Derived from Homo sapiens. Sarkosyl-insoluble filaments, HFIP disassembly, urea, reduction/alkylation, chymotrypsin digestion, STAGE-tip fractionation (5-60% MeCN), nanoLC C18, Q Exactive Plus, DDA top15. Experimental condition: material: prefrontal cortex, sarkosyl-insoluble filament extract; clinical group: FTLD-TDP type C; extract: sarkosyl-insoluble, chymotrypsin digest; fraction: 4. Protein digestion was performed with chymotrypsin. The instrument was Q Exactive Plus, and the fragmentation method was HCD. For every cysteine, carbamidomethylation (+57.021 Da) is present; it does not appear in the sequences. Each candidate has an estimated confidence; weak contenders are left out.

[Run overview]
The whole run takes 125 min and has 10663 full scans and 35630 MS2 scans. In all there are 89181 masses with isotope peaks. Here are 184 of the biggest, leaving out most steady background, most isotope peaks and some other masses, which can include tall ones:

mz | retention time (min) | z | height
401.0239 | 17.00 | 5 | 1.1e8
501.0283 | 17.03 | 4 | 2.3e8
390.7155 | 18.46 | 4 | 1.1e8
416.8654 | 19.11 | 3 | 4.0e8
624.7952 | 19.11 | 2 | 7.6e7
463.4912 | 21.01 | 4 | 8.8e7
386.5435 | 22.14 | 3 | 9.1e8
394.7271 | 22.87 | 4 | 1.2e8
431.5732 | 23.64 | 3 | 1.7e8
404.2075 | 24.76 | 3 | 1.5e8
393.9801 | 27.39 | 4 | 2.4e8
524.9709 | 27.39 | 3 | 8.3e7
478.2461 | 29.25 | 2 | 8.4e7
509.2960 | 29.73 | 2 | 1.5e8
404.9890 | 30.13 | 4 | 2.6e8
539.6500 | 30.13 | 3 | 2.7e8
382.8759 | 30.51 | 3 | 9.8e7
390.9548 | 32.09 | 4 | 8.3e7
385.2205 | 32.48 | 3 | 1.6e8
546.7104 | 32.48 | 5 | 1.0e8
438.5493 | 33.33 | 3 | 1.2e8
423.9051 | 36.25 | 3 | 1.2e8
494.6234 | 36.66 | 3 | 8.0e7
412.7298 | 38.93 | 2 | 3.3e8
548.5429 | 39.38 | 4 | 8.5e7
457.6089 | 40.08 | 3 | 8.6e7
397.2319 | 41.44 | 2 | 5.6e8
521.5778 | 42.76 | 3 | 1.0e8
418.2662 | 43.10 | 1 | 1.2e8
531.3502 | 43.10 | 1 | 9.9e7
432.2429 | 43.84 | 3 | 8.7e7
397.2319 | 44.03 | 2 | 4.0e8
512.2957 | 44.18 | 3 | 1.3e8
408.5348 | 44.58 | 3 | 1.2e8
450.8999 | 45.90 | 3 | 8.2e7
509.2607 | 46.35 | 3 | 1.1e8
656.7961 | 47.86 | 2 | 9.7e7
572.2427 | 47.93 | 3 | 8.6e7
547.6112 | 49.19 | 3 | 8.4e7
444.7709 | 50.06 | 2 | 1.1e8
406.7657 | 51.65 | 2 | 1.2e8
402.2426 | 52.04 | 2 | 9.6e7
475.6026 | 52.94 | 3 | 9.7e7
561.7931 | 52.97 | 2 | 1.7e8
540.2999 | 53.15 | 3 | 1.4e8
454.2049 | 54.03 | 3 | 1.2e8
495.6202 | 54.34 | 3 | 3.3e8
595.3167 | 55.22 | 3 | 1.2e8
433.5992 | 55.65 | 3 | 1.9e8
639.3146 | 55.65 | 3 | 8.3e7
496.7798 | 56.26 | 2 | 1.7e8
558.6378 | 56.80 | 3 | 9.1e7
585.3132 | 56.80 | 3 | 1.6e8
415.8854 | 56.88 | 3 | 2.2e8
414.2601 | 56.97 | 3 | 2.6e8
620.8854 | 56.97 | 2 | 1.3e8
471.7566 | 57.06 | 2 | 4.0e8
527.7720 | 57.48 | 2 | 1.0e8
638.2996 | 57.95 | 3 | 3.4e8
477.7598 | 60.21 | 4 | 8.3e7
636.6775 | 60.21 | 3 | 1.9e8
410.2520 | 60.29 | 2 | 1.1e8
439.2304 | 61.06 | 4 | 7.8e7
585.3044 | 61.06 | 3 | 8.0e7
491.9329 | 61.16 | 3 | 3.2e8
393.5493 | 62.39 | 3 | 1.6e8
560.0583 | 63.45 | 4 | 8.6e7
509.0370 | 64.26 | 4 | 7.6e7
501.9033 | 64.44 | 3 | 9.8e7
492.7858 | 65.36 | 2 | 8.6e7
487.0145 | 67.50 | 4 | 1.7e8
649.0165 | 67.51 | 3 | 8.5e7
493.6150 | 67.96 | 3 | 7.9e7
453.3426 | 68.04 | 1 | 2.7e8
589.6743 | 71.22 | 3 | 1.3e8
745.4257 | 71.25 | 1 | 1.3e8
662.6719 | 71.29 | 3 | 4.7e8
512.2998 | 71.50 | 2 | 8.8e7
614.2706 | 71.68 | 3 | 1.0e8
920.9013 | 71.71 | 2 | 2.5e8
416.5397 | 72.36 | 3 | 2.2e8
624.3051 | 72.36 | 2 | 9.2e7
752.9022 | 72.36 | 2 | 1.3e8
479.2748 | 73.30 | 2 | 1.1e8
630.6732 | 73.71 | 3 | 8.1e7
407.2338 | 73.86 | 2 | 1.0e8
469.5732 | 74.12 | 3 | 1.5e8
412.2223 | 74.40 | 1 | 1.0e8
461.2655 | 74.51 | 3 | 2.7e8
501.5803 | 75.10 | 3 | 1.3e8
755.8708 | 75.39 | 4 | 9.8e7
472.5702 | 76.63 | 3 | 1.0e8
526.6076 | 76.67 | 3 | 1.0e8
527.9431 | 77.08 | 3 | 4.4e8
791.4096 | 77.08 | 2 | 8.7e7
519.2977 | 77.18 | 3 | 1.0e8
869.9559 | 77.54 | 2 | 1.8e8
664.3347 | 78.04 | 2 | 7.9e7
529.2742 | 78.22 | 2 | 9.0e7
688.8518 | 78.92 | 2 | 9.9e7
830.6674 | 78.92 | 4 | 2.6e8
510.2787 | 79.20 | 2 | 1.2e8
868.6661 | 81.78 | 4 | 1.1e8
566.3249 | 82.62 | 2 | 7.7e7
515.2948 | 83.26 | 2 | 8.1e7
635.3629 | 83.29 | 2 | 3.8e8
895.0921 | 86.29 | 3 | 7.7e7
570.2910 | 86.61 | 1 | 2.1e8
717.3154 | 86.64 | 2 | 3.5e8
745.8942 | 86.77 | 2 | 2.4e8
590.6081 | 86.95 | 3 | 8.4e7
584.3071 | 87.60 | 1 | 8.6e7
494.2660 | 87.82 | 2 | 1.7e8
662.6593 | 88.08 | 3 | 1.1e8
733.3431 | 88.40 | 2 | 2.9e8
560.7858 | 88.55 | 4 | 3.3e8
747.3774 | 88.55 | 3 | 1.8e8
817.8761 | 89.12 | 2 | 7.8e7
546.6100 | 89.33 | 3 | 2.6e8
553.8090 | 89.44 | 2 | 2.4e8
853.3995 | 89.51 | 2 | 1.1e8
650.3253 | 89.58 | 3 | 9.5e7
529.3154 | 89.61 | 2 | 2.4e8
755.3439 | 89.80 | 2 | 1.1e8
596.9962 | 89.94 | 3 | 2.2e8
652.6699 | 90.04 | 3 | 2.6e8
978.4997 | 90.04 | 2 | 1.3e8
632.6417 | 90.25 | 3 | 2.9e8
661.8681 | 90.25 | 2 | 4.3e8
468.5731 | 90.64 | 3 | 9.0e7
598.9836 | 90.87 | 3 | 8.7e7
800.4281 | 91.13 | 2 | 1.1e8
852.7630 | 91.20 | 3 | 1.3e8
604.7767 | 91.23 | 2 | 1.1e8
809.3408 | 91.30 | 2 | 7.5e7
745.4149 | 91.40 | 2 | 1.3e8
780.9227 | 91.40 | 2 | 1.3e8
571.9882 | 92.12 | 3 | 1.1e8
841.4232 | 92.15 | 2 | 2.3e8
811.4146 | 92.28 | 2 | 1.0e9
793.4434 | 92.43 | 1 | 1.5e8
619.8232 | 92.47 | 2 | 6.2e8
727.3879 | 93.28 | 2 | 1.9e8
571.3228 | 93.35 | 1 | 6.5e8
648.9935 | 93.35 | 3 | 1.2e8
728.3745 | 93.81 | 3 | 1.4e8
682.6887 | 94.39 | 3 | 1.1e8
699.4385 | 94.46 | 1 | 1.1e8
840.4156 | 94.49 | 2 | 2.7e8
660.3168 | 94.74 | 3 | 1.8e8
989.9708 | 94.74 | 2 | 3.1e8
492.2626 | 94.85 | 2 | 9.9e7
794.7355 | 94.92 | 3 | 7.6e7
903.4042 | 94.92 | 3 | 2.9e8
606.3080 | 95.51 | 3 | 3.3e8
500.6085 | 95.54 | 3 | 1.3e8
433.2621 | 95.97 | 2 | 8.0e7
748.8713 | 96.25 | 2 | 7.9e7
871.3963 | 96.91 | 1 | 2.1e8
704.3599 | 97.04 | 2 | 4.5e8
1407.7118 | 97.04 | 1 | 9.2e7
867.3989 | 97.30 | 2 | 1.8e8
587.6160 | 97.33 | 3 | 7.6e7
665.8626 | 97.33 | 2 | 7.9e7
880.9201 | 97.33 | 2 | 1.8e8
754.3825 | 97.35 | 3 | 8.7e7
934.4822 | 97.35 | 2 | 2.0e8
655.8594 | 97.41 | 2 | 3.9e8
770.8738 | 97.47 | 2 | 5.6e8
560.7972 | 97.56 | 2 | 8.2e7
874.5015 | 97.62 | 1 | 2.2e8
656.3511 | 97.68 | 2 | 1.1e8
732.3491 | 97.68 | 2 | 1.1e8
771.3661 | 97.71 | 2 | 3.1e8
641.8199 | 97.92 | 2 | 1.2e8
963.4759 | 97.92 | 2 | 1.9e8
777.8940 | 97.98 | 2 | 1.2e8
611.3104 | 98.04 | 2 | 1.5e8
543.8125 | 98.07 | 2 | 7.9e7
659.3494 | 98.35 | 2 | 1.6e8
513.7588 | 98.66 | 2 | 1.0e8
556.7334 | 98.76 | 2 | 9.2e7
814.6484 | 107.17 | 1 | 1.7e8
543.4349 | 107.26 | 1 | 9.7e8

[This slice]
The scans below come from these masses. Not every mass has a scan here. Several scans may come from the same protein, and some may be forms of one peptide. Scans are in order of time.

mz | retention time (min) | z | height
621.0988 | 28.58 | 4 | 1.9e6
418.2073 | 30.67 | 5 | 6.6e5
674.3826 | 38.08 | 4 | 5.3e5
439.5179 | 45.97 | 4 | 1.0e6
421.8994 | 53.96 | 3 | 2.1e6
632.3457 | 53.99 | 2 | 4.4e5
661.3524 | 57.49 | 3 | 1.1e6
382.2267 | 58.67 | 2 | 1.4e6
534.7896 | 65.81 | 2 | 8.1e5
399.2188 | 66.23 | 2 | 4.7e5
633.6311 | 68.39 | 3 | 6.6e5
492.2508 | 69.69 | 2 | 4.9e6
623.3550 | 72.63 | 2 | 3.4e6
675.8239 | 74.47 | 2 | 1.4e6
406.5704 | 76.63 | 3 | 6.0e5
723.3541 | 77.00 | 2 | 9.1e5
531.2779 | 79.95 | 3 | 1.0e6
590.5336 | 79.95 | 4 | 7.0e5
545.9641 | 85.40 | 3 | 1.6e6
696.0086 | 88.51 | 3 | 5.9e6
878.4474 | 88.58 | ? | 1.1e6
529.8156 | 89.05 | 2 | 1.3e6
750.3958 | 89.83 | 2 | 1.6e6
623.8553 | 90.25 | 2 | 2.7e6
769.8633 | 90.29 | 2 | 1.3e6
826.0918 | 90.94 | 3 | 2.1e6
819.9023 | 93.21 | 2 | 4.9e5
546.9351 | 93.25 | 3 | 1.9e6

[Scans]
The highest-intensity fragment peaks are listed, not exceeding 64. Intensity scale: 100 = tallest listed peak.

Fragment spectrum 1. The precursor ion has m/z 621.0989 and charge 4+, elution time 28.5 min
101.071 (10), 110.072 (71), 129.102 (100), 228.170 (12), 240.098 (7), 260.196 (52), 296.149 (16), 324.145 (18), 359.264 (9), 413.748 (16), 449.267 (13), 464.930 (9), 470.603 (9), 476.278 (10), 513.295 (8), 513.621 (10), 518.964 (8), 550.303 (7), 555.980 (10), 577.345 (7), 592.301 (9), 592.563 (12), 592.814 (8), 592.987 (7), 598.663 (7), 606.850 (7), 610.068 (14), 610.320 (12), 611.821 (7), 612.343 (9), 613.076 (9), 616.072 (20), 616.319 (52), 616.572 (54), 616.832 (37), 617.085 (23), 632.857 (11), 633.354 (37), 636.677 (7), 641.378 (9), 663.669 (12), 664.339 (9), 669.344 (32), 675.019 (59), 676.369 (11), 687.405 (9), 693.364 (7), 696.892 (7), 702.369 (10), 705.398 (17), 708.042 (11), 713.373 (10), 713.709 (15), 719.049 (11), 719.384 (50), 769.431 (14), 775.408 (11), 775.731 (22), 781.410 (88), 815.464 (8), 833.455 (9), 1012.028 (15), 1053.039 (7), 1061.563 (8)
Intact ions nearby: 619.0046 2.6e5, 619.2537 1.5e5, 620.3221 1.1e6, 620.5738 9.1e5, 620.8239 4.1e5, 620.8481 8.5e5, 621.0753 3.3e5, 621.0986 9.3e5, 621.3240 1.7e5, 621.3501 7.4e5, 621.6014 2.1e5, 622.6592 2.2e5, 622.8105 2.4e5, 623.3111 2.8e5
Sequence: RAKKDNLAKQQQQQQNDVVKL isolated at M+1
Assignment confidence: high
Assigned peaks:
- b17+++, 675.019
- y2, 260.196
- y12-H2O++, 719.384
- b11-NH3++ isotope, 633.354
- b12++, 705.398
- b7++, 413.748
- b17++, 1012.028
- b13++, 769.431
- b8++, 449.267
- b18+++, 708.042
- b11-NH3++, 632.857
- b14+++, 555.980
- immonium Q, 101.071
- y11++, 664.339
- y3, 359.264
- y6, 687.405
- b14++, 833.455
- b12+++, 470.603
- b11++, 641.378
- b18++, 1061.563
- y7, 815.464
- b13+++, 513.295
- b16+++, 636.677
- b12-NH3++, 696.892
- b15+++, 598.663
- b10++, 577.345
- b18-NH3++, 1053.039

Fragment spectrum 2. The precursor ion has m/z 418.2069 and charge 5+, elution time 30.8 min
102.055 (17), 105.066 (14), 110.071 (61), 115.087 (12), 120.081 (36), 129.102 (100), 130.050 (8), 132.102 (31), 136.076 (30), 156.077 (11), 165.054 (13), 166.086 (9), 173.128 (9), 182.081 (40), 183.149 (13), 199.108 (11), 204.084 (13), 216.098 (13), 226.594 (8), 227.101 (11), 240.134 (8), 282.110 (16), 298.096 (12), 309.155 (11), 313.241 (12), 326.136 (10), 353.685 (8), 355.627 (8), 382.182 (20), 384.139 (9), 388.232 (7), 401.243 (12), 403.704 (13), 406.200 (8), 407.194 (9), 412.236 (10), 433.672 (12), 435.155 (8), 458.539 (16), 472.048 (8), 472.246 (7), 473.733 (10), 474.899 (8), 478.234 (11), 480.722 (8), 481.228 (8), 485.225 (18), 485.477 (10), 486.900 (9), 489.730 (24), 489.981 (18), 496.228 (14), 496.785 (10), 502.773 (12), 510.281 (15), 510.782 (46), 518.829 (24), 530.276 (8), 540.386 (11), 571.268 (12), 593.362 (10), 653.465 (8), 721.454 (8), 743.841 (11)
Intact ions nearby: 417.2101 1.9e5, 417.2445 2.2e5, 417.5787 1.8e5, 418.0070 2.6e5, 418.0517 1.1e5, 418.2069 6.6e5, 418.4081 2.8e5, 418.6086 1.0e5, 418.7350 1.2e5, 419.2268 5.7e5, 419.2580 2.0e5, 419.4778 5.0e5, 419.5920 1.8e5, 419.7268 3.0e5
Sequence: unknown

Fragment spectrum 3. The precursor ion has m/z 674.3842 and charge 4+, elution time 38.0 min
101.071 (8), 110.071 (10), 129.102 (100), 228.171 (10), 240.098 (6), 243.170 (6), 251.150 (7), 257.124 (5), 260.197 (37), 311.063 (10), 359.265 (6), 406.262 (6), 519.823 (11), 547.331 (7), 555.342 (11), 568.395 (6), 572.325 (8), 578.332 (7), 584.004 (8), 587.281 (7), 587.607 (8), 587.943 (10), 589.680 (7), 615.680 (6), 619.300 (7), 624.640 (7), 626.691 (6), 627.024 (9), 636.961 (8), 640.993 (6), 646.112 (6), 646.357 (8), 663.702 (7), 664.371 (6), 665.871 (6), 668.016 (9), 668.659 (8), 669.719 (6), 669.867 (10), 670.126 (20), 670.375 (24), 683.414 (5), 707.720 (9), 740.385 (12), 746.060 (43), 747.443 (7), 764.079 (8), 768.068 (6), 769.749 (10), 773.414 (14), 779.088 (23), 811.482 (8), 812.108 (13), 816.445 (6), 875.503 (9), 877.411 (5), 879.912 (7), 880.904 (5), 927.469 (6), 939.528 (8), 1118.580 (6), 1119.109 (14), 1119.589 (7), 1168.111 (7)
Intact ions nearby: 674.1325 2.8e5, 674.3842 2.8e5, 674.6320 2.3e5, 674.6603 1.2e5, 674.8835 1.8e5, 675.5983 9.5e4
Sequence: VLRAKKDNLAKQQQQQQN[Deamidated]DVVKL isolated at M+1
Assignment confidence: medium
Other possibilities: VLRAKKDNLAKQQQQQQ[Deamidated]NDVVKL isolated at M+1, very low
Assigned peaks (top candidate):
- b19+++, 746.060
- y2, 260.197
- y6-H2O, 670.375
- b20+++, 779.088
- y19-NH3++, 1119.109
- b21+++, 812.108
- b10++, 555.342
- b9++, 519.823
- internal VK, 228.171
- parent-NH3++++, 669.867
- b15++, 875.503
- b18+++, 707.720
- b16+++ isotope, 627.024
- b14++, 811.482
- immonium Q, 101.071
- b16++, 939.528
- b15+++, 584.004
- b20++, 1168.111
- b13++, 747.443
- b5, 568.395
- b16+++, 626.691
- b19++, 1118.580
- y8-NH3, 927.469
- y3, 359.265
- b7++, 406.262
- y2-NH3, 243.170
- y7, 816.445
- b12++, 683.414
- internal QQ, 257.124

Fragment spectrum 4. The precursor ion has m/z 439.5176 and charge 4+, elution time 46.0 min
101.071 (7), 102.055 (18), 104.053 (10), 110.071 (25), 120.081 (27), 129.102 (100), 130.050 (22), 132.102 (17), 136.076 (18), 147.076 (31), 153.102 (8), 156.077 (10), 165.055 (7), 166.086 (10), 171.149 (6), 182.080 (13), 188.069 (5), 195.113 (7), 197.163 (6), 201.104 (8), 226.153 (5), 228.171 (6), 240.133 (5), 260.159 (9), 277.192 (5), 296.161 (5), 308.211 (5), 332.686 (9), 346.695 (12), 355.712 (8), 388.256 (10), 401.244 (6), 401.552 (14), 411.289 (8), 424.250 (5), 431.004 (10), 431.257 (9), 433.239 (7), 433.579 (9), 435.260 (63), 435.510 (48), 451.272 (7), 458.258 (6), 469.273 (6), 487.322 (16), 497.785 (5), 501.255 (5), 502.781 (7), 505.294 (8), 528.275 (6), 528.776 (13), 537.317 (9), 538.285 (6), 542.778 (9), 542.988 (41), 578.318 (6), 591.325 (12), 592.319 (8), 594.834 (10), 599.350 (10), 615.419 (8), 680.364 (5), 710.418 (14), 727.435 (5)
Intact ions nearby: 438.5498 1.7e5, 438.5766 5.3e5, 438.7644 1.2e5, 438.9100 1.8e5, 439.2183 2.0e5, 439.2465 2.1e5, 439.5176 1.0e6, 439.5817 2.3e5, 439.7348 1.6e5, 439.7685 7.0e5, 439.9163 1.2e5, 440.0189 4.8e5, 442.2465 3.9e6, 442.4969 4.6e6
Sequence: KIRTVEINGEKVKLQ
Assignment confidence: high
Assigned peaks:
- parent-NH3++++, 435.260
- parent-NH3++++ isotope, 435.510
- y14+++, 542.988
- y1, 147.076
- y1-NH3, 130.050
- immonium E, 102.055
- y4, 487.322
- b6-NH3, 710.418
- y3, 388.256
- y2, 260.159
- b6-NH3++, 355.712
- y13+++, 505.294
- y5, 615.419
- immonium Q, 101.071
- y7++, 401.244
- y8++, 458.258
- b8-NH3++, 469.273
- b9-NH3++, 497.785
- y5++, 308.211
- b6, 727.435

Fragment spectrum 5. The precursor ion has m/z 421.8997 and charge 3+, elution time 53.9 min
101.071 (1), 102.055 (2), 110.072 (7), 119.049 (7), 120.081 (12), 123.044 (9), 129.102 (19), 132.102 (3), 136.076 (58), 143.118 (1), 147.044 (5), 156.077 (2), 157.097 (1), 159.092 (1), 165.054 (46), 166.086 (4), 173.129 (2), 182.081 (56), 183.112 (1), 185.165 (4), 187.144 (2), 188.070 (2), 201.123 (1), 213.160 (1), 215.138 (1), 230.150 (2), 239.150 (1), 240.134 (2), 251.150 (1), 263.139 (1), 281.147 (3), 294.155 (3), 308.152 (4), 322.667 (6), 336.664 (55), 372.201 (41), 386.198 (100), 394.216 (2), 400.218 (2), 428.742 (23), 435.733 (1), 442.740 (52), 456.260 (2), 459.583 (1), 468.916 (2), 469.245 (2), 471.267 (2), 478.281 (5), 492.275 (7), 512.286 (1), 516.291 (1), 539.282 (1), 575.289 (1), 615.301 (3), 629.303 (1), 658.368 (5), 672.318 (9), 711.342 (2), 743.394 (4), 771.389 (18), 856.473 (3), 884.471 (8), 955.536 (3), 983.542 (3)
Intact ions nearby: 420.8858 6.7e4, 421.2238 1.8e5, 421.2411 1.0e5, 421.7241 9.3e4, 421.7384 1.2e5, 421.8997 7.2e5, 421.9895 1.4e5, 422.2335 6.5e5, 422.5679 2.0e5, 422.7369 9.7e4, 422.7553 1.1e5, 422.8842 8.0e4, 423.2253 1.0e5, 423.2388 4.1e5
Sequence: YRGTHGVIVVY
Assignment confidence: high
Assigned peaks:
- b7++, 386.198
- immonium Y, 136.076
- y1, 182.081
- b6++, 336.664
- b8++, 442.740
- internal GV-CO, 129.102
- b7, 771.389
- b6, 672.318
- b8, 884.471
- immonium H, 110.072
- b9++, 492.275
- a7, 743.394
- b5++, 308.152
- internal VI-CO, 185.165
- b9, 983.542
- y2, 281.147
- internal HGV, 294.155
- b5, 615.301
- a8, 856.473
- internal VI, 213.160
- y2-H2O, 263.139
- internal GV, 157.097

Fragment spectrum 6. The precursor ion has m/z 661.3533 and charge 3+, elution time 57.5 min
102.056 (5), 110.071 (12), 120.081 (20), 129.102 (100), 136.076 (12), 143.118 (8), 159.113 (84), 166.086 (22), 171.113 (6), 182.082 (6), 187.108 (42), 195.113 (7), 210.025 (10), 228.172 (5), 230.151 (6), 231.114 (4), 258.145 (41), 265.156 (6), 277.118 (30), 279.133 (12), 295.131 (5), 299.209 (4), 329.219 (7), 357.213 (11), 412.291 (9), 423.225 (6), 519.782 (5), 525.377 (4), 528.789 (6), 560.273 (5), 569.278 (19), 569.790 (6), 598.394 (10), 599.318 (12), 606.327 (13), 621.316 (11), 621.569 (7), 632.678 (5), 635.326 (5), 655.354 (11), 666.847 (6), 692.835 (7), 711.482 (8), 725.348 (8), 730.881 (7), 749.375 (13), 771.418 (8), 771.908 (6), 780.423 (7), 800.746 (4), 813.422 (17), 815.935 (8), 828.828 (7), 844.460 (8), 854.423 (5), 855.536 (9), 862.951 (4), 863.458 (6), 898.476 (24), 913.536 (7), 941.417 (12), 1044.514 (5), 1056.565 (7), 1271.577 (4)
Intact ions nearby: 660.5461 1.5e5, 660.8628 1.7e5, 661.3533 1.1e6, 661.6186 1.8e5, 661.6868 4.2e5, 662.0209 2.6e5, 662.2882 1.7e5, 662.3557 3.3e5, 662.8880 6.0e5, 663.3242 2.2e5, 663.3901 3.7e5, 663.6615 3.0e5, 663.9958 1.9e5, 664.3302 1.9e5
Sequence: SVAVKILSDKSESNTKEF
Assignment confidence: high
Assigned peaks:
- a2, 159.113
- b2, 187.108
- b3, 258.145
- y2-H2O, 277.118
- y16++, 898.476
- y1, 166.086
- immonium F, 120.081
- y14++, 813.422
- y13++, 749.375
- y16+++, 599.318
- y8, 941.417
- parent-H2O+++, 655.354
- b4, 357.213
- b6, 598.394
- internal AVKI, 412.291
- y6, 725.348
- b16++, 844.460
- b7, 711.482
- b15-H2O++, 771.418
- internal VA-CO, 143.118
- a4, 329.219
- y12++, 692.835
- b9, 913.536
- b15++, 780.423
- y3, 423.225
- internal VA, 171.113
- a3, 230.151
- y15++ isotope, 863.458
- b15-NH3++, 771.908
- immonium E, 102.056
- internal VK, 228.172
- y2, 295.131
- internal AVK, 299.209
- y11, 1271.577
- y15++, 862.951

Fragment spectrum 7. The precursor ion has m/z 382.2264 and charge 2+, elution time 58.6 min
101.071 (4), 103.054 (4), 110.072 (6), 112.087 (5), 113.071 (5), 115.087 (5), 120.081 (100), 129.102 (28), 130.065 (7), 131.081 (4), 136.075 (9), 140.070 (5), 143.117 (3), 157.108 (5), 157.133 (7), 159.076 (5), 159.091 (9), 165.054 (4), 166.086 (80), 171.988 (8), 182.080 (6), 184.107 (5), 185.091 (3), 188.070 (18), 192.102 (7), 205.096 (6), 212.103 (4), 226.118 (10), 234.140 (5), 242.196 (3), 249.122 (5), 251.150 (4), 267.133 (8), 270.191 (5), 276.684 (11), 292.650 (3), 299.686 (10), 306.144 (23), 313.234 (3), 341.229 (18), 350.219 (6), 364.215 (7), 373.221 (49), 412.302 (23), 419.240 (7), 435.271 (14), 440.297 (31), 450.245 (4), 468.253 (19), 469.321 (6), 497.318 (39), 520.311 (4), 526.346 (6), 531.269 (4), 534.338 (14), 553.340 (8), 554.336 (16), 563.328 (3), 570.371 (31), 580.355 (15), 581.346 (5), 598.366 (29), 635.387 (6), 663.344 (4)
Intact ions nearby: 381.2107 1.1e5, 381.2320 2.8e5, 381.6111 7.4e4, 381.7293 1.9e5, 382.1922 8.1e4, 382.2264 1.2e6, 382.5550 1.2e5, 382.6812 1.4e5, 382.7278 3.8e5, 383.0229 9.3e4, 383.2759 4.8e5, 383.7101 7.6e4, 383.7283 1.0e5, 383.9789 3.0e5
Sequence: RLAVGTF
Assignment confidence: fairly high
Assigned peaks:
- immonium F, 120.081
- y1, 166.086
- parent-H2O++, 373.221
- b5, 497.318
- a6, 570.371
- b4, 440.297
- b6, 598.366
- y3-H2O, 306.144
- a4, 412.302
- b3, 341.229
- b6-H2O, 580.355
- b6++, 299.686
- y2, 267.133
- a5, 469.321
- immonium R-NH3, 112.087
- b2, 270.191
- y2-H2O, 249.122
- internal GT, 159.076
- internal GT-CO, 131.081
- a3, 313.234
- a2, 242.196

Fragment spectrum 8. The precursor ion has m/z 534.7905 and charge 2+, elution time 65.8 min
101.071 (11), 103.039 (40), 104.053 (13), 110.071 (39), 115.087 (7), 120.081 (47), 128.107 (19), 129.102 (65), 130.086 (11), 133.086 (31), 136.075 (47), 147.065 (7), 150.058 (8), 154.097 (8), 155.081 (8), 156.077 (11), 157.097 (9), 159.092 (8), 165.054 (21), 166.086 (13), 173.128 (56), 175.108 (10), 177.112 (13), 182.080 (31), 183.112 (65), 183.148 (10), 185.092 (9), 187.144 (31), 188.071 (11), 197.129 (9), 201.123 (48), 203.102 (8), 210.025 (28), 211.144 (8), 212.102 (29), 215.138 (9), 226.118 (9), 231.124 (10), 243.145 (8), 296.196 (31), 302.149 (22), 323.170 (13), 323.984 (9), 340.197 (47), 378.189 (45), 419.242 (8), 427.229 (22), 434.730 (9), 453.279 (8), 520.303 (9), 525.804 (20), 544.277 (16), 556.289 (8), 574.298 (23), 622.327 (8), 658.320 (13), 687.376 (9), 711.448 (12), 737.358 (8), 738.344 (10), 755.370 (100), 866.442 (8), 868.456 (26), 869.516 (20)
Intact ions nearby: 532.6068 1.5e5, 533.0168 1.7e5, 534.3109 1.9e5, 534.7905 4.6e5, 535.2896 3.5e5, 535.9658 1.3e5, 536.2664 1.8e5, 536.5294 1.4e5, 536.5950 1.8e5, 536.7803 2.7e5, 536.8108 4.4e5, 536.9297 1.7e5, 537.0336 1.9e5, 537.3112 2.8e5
Sequence: VTLPNKSFY
Assignment confidence: high
Assigned peaks:
- y6, 755.370
- b2-H2O, 183.112
- a2, 173.128
- b2, 201.123
- internal PNK, 340.197
- immonium Y, 136.075
- immonium F, 120.081
- y6++, 378.189
- y1, 182.080
- b3-H2O, 296.196
- internal TL-CO, 187.144
- internal PN, 212.102
- y7, 868.456
- internal PNKSF, 574.298
- internal PNKS, 427.229
- y4, 544.277
- y5, 658.320
- internal LP-CO, 183.148
- y6-NH3, 738.344
- internal TL, 215.138
- internal TL-H2O, 197.129
- y7++, 434.730
- y6-H2O, 737.358
- internal LP, 211.144
- internal NK, 243.145
- internal LPNK, 453.279

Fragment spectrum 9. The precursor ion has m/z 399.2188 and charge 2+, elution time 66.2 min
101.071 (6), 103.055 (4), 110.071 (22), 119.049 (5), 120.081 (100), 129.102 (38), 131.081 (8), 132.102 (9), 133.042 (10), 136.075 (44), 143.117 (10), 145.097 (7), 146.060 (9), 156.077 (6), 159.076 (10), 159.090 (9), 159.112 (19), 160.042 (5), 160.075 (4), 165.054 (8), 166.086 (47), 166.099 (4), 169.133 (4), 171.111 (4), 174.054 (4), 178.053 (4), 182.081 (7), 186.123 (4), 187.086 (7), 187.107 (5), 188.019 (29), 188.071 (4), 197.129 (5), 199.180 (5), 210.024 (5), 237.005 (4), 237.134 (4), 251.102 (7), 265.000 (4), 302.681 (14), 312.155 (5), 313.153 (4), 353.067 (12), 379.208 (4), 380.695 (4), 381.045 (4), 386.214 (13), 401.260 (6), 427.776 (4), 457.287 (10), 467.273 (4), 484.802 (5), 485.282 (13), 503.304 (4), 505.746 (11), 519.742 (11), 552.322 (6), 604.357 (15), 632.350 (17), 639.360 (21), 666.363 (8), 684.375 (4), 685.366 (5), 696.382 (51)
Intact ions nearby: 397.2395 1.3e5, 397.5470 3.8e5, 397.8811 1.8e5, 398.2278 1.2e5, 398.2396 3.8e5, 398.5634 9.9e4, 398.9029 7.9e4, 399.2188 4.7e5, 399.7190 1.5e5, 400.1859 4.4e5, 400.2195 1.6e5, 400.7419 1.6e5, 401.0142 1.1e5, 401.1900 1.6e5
Sequence: TGARVFF
Assignment confidence: high
Assigned peaks:
- immonium F, 120.081
- y6, 696.382
- y1, 166.086
- y5, 639.360
- b6, 632.350
- a6, 604.357
- b4, 386.214
- b5, 485.282
- a5, 457.287
- b2, 159.076
- a2, 131.081
- y2, 313.153
- b5-H2O, 467.273

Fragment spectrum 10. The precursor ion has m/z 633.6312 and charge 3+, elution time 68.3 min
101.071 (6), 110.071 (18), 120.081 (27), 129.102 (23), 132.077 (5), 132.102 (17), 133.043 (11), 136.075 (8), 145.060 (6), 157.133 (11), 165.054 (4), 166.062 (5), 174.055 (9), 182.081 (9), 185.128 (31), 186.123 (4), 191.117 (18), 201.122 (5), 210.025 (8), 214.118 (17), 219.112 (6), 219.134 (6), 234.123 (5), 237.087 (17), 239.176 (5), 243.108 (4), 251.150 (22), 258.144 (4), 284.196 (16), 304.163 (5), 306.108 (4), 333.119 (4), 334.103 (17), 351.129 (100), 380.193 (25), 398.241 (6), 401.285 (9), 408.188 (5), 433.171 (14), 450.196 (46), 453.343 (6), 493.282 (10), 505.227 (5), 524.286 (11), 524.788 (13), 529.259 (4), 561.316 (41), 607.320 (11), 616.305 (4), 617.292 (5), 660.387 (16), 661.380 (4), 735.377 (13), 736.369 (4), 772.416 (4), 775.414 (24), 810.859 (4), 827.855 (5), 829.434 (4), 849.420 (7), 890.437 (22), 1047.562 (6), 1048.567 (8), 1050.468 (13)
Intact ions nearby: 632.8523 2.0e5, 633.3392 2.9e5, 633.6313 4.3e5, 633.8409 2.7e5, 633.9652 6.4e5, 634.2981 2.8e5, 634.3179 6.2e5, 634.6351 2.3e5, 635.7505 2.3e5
Sequence: LHEINQNCDDVCRIL
Assignment confidence: high
Assigned peaks:
- y4, 561.316
- b3, 380.193
- y6, 775.414
- b2, 251.150
- y7, 890.437
- immonium H, 110.071
- y1, 132.102
- y5, 660.387
- b6, 735.377
- y8, 1050.468
- immonium C(cam), 133.043
- b5, 607.320
- y3, 401.285
- b7, 849.420
- immonium Q, 101.071
- b5++, 304.163
- b13++, 827.855
- b8++, 505.227

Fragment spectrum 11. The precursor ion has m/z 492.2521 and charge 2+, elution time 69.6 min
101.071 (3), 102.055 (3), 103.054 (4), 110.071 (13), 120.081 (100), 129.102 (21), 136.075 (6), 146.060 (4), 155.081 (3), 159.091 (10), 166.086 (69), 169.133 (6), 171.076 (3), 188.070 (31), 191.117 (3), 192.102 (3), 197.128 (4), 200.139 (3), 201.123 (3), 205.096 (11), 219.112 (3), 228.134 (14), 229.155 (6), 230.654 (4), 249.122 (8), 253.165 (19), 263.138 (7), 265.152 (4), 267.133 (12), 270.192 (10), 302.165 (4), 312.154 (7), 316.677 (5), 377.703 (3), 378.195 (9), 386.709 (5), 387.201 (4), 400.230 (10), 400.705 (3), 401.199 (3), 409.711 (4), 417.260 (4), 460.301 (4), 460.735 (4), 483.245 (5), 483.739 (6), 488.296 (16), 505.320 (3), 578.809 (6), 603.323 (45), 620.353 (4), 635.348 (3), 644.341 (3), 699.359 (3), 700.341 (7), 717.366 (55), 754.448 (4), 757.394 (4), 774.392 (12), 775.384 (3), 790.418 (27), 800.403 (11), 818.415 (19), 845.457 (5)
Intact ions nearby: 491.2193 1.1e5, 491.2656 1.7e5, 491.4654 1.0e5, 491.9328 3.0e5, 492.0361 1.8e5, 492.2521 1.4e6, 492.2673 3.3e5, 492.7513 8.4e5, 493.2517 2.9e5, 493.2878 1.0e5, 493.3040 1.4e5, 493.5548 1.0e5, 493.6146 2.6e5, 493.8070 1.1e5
Sequence: LRFADNTF
Assignment confidence: high
Assigned peaks:
- immonium F, 120.081
- y1, 166.086
- b6, 717.366
- b5, 603.323
- a7, 790.418
- b2-NH3, 253.165
- b7, 818.415
- b4, 488.296
- y2, 267.133
- b7-H2O, 800.403
- b2, 270.192
- b3-NH3, 400.230
- y2-H2O, 249.122
- b6-NH3, 700.341
- parent-NH3++, 483.739
- parent-H2O++, 483.245
- b3, 417.260
- b5++, 302.165
- b7++, 409.711
- a4, 460.301
- b7-H2O++, 400.705
- b7-NH3++, 401.199
- internal FA-CO, 191.117
- b6-H2O, 699.359
- internal FA, 219.112

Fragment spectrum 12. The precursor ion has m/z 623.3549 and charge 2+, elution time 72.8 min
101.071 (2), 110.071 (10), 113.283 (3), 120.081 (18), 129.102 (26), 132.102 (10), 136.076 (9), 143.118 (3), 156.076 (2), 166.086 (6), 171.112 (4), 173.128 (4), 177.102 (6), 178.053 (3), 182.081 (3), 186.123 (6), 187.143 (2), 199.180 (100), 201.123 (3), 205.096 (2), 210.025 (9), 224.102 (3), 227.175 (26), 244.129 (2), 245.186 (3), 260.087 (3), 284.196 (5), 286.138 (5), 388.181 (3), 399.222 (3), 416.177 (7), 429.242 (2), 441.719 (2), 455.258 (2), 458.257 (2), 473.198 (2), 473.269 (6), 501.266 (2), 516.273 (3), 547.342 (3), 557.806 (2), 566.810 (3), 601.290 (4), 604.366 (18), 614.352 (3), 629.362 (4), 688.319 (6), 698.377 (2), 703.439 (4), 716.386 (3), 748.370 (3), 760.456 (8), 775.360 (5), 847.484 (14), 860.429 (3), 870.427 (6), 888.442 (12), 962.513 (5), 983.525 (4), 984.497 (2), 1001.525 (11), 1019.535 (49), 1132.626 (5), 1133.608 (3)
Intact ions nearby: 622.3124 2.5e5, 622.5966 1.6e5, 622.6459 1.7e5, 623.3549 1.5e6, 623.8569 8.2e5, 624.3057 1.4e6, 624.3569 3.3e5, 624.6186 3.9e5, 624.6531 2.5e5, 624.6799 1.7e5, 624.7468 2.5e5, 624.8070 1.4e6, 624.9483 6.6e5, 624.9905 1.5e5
Sequence: IIGDSGVGKSSLL
Assignment confidence: high
Assigned peaks:
- a2, 199.180
- y11, 1019.535
- b2, 227.175
- y6, 604.366
- y9, 847.484
- b11, 1001.525
- y1, 132.102
- y8, 760.456
- internal GK, 186.123
- y10, 962.513
- y12, 1132.626
- internal IGD, 286.138
- b3, 284.196
- internal SL-CO, 173.128
- y7, 703.439
- internal IG, 171.112
- y2, 245.186
- b4, 399.222
- parent-H2O++, 614.352
- internal GDS, 260.087
- internal SL, 201.123
- y5, 547.342
- y12++, 566.810
- internal IG-CO, 143.118
- b12++, 557.806
- b11++, 501.266
- b11-NH3, 984.497
- internal SGV, 244.129

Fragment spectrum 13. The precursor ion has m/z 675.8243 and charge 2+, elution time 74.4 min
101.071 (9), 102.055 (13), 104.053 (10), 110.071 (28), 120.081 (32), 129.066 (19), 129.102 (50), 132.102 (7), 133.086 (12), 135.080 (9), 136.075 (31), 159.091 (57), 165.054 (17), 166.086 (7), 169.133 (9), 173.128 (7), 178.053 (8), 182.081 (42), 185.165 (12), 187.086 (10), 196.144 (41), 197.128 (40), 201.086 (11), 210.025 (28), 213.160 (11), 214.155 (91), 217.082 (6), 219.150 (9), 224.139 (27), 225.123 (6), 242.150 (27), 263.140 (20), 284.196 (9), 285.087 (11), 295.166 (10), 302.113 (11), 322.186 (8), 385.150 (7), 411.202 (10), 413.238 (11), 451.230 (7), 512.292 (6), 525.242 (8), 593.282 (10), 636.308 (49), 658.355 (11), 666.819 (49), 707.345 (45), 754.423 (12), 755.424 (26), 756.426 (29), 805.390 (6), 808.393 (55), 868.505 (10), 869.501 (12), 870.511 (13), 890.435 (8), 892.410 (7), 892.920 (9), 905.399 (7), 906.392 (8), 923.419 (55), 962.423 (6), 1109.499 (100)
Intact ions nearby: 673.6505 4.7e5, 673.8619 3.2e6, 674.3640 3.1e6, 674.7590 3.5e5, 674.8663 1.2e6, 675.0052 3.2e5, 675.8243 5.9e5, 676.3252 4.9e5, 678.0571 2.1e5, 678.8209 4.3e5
Sequence: QIWDTAGQERF
Assignment confidence: medium
Other possibilities: QLWDTAGQERF, very low
The I/L forms fit the peaks equally well.
Assigned peaks (top candidate):
- y9, 1109.499
- a2, 214.155
- immonium W, 159.091
- y7, 808.393
- y8, 923.419
- y5, 636.308
- parent-H2O++, 666.819
- y6, 707.345
- immonium F, 120.081
- b2-H2O, 224.139
- b2, 242.150
- internal AG, 129.066
- immonium E, 102.055
- internal WD, 302.113
- b3-NH3, 411.202
- b10++, 593.282
- a1, 101.071
- b4-H2O, 525.242
- y8-NH3, 906.392
- y2, 322.186
- y1, 166.086
- y3, 451.230
- internal DT, 217.082
- b2-NH3, 225.123

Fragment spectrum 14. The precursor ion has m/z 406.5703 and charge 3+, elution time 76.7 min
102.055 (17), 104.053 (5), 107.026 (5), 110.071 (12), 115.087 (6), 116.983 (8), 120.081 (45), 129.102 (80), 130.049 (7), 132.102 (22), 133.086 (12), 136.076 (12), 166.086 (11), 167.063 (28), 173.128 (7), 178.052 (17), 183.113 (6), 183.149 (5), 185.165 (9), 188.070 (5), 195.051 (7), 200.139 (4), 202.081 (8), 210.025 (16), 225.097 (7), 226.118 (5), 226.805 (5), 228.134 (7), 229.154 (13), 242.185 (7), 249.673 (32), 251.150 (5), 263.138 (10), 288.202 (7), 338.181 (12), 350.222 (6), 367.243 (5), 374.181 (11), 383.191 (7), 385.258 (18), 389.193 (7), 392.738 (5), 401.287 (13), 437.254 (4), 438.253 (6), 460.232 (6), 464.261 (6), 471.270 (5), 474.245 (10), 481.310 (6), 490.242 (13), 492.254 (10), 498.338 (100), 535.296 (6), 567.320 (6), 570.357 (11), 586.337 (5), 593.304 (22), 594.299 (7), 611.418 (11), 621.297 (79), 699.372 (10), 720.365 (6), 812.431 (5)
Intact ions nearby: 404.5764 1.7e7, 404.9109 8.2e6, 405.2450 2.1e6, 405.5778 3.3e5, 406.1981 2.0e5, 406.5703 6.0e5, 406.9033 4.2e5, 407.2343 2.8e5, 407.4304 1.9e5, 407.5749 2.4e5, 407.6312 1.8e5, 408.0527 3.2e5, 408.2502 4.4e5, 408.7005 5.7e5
Sequence: RFTSEVPIRL
Assignment confidence: high
Assigned peaks:
- y4, 498.338
- b5, 621.297
- immonium F, 120.081
- y4++, 249.673
- a5, 593.304
- y1, 132.102
- immonium E, 102.055
- y3, 401.287
- b4, 492.254
- b4-H2O, 474.245
- y2, 288.202
- a4, 464.261
- y4-NH3, 481.310
- b6, 720.365
- b9-NH3++, 535.296
- internal PIR, 367.243

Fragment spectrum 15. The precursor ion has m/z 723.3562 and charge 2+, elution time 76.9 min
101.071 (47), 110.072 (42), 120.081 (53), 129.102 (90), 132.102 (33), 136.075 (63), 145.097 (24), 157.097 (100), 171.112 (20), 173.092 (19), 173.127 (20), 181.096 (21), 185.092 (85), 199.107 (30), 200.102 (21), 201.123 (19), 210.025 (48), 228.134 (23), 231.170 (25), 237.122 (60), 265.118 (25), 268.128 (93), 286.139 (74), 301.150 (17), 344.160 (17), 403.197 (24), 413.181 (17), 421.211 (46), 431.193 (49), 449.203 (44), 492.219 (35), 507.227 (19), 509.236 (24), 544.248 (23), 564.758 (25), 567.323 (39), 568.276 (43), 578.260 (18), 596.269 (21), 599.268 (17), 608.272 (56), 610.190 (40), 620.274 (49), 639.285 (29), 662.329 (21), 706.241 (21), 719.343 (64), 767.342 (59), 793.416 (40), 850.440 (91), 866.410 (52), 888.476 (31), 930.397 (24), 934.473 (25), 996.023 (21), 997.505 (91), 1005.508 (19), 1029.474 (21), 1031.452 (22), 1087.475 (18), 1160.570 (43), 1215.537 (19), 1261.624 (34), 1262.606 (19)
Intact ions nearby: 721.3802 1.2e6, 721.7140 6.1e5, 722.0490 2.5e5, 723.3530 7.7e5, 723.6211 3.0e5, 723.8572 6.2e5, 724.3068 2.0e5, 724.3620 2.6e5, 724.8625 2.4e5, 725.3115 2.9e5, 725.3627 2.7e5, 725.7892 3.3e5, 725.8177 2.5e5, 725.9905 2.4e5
Sequence: SPTYFGPEHAQVL
Assignment confidence: high
Assigned peaks:
- a2, 157.097
- b3-H2O, 268.128
- y8, 850.440
- y9, 997.505
- b2, 185.092
- b3, 286.139
- immonium Y, 136.075
- internal TY-CO, 237.122
- b11++, 608.272
- immonium F, 120.081
- b4-H2O, 431.193
- immonium Q, 101.071
- b4, 449.203
- a5, 568.276
- y10, 1160.570
- immonium H, 110.072
- y7, 793.416
- y5, 567.323
- y11, 1261.624
- y1, 132.102
- internal PT, 199.107
- internal TY, 265.118
- y2, 231.170
- internal PTYF, 509.236
- internal QV, 228.134
- b10++, 544.248
- internal PEHAQV, 662.329
- b5, 596.269
- internal PT-H2O, 181.096
- internal AQ, 200.102
- internal PT-CO, 171.112
- b11, 1215.537
- b10, 1087.475
- b5-H2O, 578.260
- b11-H2O++, 599.268

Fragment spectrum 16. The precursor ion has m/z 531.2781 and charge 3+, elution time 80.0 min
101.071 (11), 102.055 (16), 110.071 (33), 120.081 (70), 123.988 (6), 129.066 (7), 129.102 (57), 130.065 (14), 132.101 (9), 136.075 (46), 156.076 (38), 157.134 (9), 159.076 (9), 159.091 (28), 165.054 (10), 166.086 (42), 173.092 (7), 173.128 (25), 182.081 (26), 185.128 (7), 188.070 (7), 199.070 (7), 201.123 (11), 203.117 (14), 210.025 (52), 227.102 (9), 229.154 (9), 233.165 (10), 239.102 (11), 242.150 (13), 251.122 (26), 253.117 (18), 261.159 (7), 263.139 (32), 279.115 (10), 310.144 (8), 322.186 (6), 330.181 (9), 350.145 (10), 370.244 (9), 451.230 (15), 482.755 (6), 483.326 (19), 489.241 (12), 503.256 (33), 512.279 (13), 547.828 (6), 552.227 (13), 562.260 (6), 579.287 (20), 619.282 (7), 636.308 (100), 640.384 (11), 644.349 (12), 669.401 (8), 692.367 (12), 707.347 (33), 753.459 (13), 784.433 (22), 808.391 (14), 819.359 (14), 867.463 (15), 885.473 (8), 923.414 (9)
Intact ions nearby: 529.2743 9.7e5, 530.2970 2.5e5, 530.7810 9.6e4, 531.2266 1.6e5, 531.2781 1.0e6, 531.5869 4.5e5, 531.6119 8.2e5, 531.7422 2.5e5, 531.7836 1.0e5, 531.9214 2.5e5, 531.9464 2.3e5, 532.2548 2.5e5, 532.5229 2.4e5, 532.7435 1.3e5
Sequence: KLQIWDTAGQERF
Assignment confidence: fairly high
Assigned peaks:
- y5, 636.308
- immonium F, 120.081
- y1, 166.086
- y6, 707.347
- immonium W, 159.091
- b6, 784.433
- y4, 579.287
- b4, 483.326
- immonium E, 102.055
- y3, 451.230
- b7-H2O, 867.463
- y7, 808.391
- immonium Q, 101.071
- b4-H2O++, 233.165
- y8, 923.414
- b3, 370.244
- b5, 669.401
- b7, 885.473
- y5-NH3++, 310.144
- y5-NH3, 619.282
- y4-NH3, 562.260
- y2, 322.186

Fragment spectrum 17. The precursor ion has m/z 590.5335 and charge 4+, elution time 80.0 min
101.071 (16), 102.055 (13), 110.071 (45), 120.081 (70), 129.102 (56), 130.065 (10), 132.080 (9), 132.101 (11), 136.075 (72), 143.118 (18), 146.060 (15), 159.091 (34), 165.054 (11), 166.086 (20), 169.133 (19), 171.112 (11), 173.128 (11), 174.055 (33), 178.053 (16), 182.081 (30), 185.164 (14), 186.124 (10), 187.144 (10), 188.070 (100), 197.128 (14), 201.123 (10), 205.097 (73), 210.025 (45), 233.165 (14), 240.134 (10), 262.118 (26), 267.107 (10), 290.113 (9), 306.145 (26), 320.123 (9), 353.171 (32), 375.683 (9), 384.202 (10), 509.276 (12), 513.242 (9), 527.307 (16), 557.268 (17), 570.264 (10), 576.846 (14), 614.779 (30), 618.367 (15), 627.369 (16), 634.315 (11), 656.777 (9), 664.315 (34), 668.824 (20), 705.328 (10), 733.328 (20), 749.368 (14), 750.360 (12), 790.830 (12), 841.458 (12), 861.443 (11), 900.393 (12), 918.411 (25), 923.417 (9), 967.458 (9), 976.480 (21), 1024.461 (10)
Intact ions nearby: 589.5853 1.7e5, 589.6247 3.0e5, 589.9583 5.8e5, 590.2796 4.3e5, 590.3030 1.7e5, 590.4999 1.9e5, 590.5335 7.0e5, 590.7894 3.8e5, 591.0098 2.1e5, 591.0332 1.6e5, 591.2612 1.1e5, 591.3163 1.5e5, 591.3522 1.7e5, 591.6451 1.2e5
Sequence: FVHEGYQGLVDGGDHIKEATW isolated at M+1
Assignment confidence: high
Assigned peaks:
- y1, 205.097
- immonium Y, 136.075
- immonium F, 120.081
- immonium H, 110.071
- y12++, 664.315
- immonium W, 159.091
- y11++, 614.779
- y2, 306.145
- b8, 918.411
- b6, 733.328
- y10++, 557.268
- immonium Q, 101.071
- y14++, 749.368
- immonium E, 102.055
- b8-H2O, 900.393
- y5, 634.315
- b5, 570.264
- a6, 705.328
- b3, 384.202
- b4, 513.242

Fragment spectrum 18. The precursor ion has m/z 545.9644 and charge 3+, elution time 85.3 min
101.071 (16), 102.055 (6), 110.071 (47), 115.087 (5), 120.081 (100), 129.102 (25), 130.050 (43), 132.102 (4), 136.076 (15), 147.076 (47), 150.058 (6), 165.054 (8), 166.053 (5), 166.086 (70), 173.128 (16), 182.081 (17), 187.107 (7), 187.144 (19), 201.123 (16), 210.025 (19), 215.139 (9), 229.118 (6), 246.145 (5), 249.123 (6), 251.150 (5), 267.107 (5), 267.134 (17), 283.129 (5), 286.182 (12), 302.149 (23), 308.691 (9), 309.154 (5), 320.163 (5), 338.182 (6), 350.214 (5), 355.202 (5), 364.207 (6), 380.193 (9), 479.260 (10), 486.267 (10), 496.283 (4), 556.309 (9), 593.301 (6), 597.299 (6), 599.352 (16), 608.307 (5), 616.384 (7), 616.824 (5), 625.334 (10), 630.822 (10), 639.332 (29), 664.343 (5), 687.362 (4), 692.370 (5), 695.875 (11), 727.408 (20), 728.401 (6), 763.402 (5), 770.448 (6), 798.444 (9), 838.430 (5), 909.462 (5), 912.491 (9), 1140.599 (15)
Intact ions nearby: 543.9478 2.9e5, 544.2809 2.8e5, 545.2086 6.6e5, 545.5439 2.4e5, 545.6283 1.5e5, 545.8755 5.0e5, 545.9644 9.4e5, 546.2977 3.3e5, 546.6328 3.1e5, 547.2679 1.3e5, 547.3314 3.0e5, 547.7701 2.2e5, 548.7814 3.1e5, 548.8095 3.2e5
Sequence: TIRDLQANVEHLVQ
Assignment confidence: high
Assigned peaks:
- y1, 147.076
- immonium H, 110.071
- y1-NH3, 130.050
- b11++, 639.332
- b6, 727.408
- a2, 187.144
- b5, 599.352
- immonium Q, 101.071
- b10, 1140.599
- b12++, 695.875
- y5, 625.334
- y4-NH3, 479.260
- b4, 486.267
- b11-NH3++, 630.822
- b7, 798.444
- b2, 215.139
- b8, 912.491
- internal EHL, 380.193
- immonium E, 102.055
- b6++, 364.207
- y2-NH3, 229.118
- a7, 770.448
- internal EH, 267.107
- b6-H2O++, 355.202
- internal HL, 251.150
- y2, 246.145
- y5-NH3, 608.307
- y4, 496.283
- b12-NH3++, 687.362

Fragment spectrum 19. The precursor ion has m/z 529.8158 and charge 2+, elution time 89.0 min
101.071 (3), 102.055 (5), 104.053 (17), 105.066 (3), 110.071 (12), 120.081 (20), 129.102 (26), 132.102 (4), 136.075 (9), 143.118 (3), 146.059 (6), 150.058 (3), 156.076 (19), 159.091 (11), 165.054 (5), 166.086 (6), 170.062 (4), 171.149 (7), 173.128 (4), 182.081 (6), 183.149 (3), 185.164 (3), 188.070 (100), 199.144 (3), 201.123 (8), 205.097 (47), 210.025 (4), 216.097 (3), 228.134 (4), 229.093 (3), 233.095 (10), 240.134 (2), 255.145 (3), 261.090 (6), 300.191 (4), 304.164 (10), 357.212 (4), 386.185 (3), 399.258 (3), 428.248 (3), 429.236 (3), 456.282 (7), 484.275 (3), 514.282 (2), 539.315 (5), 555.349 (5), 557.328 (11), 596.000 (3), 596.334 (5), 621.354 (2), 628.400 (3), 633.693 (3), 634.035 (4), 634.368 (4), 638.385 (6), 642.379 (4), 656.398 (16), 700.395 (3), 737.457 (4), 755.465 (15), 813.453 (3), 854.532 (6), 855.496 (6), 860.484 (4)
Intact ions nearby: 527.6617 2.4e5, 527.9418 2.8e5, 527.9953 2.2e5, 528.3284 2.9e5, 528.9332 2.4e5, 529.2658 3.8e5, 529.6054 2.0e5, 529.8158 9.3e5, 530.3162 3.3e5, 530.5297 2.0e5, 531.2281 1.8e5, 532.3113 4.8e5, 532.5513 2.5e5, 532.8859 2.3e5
Sequence: VVKEVSLVW
Assignment confidence: fairly high
Assigned peaks:
- y1, 205.097
- b7, 755.465
- immonium W, 159.091
- y2, 304.164
- a2, 171.149
- b4, 456.282
- b8, 854.532
- b5, 555.349
- immonium E, 102.055
- internal VSL, 300.191
- b6, 642.379
- y7, 860.484
- b7-H2O, 737.457
- internal VKE, 357.212
- b2, 199.144
- internal VSLV, 399.258
- internal EVSL, 429.236

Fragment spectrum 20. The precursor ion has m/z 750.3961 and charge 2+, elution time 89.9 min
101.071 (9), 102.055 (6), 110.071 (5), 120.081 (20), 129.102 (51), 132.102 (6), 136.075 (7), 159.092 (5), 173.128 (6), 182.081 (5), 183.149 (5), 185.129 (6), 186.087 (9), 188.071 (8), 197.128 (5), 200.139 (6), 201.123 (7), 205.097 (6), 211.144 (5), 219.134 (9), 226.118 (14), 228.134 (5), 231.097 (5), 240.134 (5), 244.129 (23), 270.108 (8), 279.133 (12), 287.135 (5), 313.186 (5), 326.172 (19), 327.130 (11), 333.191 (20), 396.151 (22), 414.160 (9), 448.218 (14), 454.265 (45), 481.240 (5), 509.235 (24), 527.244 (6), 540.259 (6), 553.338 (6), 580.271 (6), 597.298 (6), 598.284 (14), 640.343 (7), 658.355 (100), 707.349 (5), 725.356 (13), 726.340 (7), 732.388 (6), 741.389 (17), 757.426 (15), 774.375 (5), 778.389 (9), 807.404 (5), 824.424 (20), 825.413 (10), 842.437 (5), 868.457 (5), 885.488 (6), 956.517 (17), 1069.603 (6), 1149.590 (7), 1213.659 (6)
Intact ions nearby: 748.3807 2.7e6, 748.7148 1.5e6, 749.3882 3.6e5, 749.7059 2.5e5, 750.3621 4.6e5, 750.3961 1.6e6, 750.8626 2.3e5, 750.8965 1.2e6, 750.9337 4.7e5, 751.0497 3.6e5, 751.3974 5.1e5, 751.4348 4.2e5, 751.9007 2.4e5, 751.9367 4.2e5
Sequence: QGTGSLAQVPLDKW
Assignment confidence: high
Assigned peaks:
- y5, 658.355
- internal PLDK, 454.265
- internal DK, 244.129
- y2, 333.191
- b9-H2O, 824.424
- internal PLD, 326.172
- parent-H2O++, 741.389
- y8, 956.517
- y6, 757.426
- y3, 448.218
- b7-NH3, 598.284
- b8-H2O, 725.356
- b4-NH3, 327.130
- b9-NH3, 825.413
- b2, 186.087
- a1, 101.071
- b5-NH3, 414.160
- b3-NH3, 270.108
- b12-H2O, 1149.590
- internal SL, 201.123
- y5-H2O, 640.343
- b8-NH3, 726.340
- internal QV-CO, 200.139
- y11, 1213.659
- b7-H2O, 597.298
- y9, 1069.603
- b6-NH3, 527.244
- internal LA, 185.129
- y1, 205.097
- internal SL-CO, 173.128
- y7, 885.488
- b9, 842.437
- b3, 287.135
- internal QV, 228.134
- internal PL, 211.144
- immonium W, 159.092
- internal PL-CO, 183.149
- y7-NH3, 868.457
- internal VP, 197.128
- internal LAQ, 313.186

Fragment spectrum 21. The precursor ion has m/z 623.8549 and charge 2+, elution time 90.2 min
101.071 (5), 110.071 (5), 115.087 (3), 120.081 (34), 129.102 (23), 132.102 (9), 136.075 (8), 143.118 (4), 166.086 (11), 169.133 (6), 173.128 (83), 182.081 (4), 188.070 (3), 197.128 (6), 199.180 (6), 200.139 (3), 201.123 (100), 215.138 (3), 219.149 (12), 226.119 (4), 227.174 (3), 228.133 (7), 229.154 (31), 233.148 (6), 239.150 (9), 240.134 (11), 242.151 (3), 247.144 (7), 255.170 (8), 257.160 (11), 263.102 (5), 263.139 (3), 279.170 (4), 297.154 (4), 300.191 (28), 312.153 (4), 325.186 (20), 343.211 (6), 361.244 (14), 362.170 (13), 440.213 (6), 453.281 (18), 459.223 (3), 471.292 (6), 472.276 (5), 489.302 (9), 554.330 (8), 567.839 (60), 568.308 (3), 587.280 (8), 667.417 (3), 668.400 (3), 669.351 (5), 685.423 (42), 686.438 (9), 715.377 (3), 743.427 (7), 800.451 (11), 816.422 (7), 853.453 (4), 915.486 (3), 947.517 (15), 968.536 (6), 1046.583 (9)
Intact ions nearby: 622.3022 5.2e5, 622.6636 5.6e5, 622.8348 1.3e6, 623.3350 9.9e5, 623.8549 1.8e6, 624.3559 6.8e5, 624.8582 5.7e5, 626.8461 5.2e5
Sequence: SLVFDPVQKTL
Assignment confidence: high
Assigned peaks:
- b2, 201.123
- a2, 173.128
- y6, 685.423
- immonium F, 120.081
- b3, 300.191
- internal PVQ, 325.186
- internal PVQK, 453.281
- y8, 947.517
- y3, 361.244
- internal VFD, 362.170
- internal VF-CO, 219.149
- internal QK, 257.160
- y7, 800.451
- y4, 489.302
- y9, 1046.583
- y1, 132.102
- internal PVQKT, 554.330
- internal VQ, 228.133
- internal VF, 247.144
- internal DPVQ, 440.213
- internal PV, 197.128
- internal PV-CO, 169.133
- y6++, 343.211
- y4-H2O, 471.292
- y2, 233.148
- y4-NH3, 472.276
- immonium Q, 101.071
- internal FD, 263.102
- internal DPV, 312.153
- y6-H2O, 667.417
- y6-NH3, 668.400
- y2-H2O, 215.138
- internal VQ-CO, 200.139
- internal VFDP, 459.223

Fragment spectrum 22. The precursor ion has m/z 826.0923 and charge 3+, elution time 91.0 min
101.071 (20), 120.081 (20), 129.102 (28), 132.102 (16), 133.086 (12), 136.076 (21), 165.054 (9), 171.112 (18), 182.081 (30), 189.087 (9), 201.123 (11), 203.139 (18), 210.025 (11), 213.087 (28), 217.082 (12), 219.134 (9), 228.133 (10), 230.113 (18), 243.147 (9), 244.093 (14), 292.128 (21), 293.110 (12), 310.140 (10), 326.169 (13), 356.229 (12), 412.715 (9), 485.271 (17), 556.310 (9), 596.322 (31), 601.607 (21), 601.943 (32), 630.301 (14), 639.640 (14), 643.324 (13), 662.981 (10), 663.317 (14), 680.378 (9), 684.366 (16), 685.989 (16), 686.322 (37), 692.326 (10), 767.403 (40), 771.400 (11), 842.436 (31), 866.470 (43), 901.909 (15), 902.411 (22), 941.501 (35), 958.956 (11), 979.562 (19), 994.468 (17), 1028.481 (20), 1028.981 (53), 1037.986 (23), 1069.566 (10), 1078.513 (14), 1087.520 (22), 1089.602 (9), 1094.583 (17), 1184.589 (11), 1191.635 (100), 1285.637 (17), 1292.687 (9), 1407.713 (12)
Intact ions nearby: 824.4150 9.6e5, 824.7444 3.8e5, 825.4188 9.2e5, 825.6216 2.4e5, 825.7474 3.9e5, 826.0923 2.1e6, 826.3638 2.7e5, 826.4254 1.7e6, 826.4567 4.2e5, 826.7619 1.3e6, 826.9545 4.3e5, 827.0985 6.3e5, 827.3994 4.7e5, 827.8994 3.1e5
Sequence: NKLEAQSAVQDTPDIVSRITQY
Assignment confidence: high
Assigned peaks:
- y10, 1191.635
- y7, 866.470
- y6, 767.403
- b9, 941.501
- y10++, 596.322
- b8, 842.436
- y1, 182.081
- internal PD, 213.087
- y2-H2O, 292.128
- immonium Y, 136.076
- immonium Q, 101.071
- y8, 979.562
- internal TQ, 230.113
- internal AV, 171.112
- b12, 1285.637
- y9, 1094.583
- b4, 485.271
- b6, 684.366
- internal QD, 244.093
- b12++, 643.324
- internal PDI, 326.169
- y2-NH3, 293.110
- y12, 1407.713
- b3, 356.229
- internal DT, 217.082
- b11, 1184.589
- b7, 771.400
- internal VQ, 228.133
- y2, 310.140
- b10, 1069.566
- internal DT-CO, 189.087
- b2, 243.147
- y5, 680.378
- b8-H2O++, 412.715
- y11, 1292.687
- b5, 556.310

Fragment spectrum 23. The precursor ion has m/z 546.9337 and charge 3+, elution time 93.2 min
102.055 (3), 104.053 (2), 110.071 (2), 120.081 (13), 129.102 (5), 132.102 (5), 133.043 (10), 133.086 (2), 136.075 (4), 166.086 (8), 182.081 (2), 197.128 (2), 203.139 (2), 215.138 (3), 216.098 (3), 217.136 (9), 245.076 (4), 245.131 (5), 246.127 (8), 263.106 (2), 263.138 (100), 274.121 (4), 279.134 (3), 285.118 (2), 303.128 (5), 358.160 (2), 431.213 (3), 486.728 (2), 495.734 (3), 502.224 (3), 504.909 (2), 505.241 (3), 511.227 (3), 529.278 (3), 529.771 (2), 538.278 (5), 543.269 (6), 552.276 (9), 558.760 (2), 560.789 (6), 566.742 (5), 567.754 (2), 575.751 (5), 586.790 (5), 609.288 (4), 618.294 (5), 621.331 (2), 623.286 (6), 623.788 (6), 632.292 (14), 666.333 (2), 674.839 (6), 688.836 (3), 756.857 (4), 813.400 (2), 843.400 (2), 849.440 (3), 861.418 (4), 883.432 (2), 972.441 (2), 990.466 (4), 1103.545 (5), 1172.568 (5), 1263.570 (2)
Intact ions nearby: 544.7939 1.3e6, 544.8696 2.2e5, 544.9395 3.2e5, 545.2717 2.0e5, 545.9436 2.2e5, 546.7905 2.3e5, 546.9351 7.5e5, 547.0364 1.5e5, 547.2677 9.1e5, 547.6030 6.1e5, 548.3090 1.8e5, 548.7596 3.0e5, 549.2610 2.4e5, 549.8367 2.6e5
Sequence: EGRKQFDELCIPF
Assignment confidence: high
Assigned peaks:
- y2, 263.138
- b10++, 632.292
- immonium F, 120.081
- immonium C(cam), 133.043
- b9++, 552.276
- y1, 166.086
- internal LC-CO, 246.127
- b10-H2O++ isotope, 623.788
- b10-H2O++, 623.286
- b9-H2O++, 543.269
- b9, 1103.545
- internal LC, 274.121
- b7, 861.418
- b8, 990.466
- internal DE, 245.076
- a1, 102.055
- b8++, 495.734
- b7++, 431.213
- b11++, 688.836
- internal DEL, 358.160
- b10, 1263.570
- b8-H2O++, 486.728

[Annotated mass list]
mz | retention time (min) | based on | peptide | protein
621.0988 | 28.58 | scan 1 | RAKKDNLAKQQQQQQNDVVKL isolated at M+1 | RAB35
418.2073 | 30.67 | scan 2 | unknown | -
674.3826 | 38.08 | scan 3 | VLRAKKDNLAKQQQQQQN[Deamidated]DVVKL isolated at M+1 (uncertain) | RAB35
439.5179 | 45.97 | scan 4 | KIRTVEINGEKVKLQ | RAB35
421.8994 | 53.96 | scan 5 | YRGTHGVIVVY | RAB35
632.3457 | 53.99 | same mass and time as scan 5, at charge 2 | YRGTHGVIVVY | RAB35
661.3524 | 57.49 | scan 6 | SVAVKILSDKSESNTKEF | ATG2B
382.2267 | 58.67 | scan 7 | RLAVGTF | ATG2B
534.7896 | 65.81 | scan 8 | VTLPNKSFY | ATG2B
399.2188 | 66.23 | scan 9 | TGARVFF | PFKM
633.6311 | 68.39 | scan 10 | LHEINQNCDDVCRIL | RAB35
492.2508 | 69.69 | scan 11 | LRFADNTF | RAB35
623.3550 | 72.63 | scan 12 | IIGDSGVGKSSLL | RAB35
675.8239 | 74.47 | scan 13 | QIWDTAGQERF (I or L uncertain) | RAB35 (or a close relative)
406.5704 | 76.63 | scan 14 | RFTSEVPIRL | ATG2B
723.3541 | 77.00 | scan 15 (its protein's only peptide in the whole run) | SPTYFGPEHAQVL | DMXL1 (rests on one peptide)
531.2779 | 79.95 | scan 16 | KLQIWDTAGQERF | RAB35 (or a close relative)
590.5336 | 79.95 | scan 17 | FVHEGYQGLVDGGDHIKEATW isolated at M+1 | PFKM
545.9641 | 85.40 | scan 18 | TIRDLQANVEHLVQ | PFKM
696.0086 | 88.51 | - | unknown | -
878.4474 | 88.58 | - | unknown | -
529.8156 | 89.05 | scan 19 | VVKEVSLVW | ATG2B
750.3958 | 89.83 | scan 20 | QGTGSLAQVPLDKW | ATG2B
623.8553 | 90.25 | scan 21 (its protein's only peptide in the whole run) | SLVFDPVQKTL | MTA2 (rests on one peptide)
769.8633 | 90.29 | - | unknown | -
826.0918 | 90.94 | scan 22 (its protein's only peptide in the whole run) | NKLEAQSAVQDTPDIVSRITQY | PACS2 (rests on one peptide)
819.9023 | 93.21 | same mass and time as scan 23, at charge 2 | EGRKQFDELCIPF | PFKM
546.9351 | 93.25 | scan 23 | EGRKQFDELCIPF | PFKM

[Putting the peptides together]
- Scans 1, 3, 4, 5, 10, 11, 12, 13 and 16: 9 peptides of Ras-related protein Rab-35 (RAB35, Q15286). These scans cover residues 13-33, 46-70, 78-88, 103-117 and 168-190 of its 201 residues. 2 of the peptides could also come from a close relative.
- Scans 6, 7, 8, 14, 19 and 20: 6 peptides of Autophagy-related protein 2 homolog B (ATG2B, Q96BY7). These scans cover residues 41-54, 508-514, 946-954, 1172-1189, 1549-1557 and 1812-1821 of its 2078 residues.
- Scans 9, 17, 18 and 23: 4 peptides of ATP-dependent 6-phosphofructokinase, muscle type (PFKM, P08237). These scans cover residues 44-70, 510-522 and 601-614 of its 780 residues.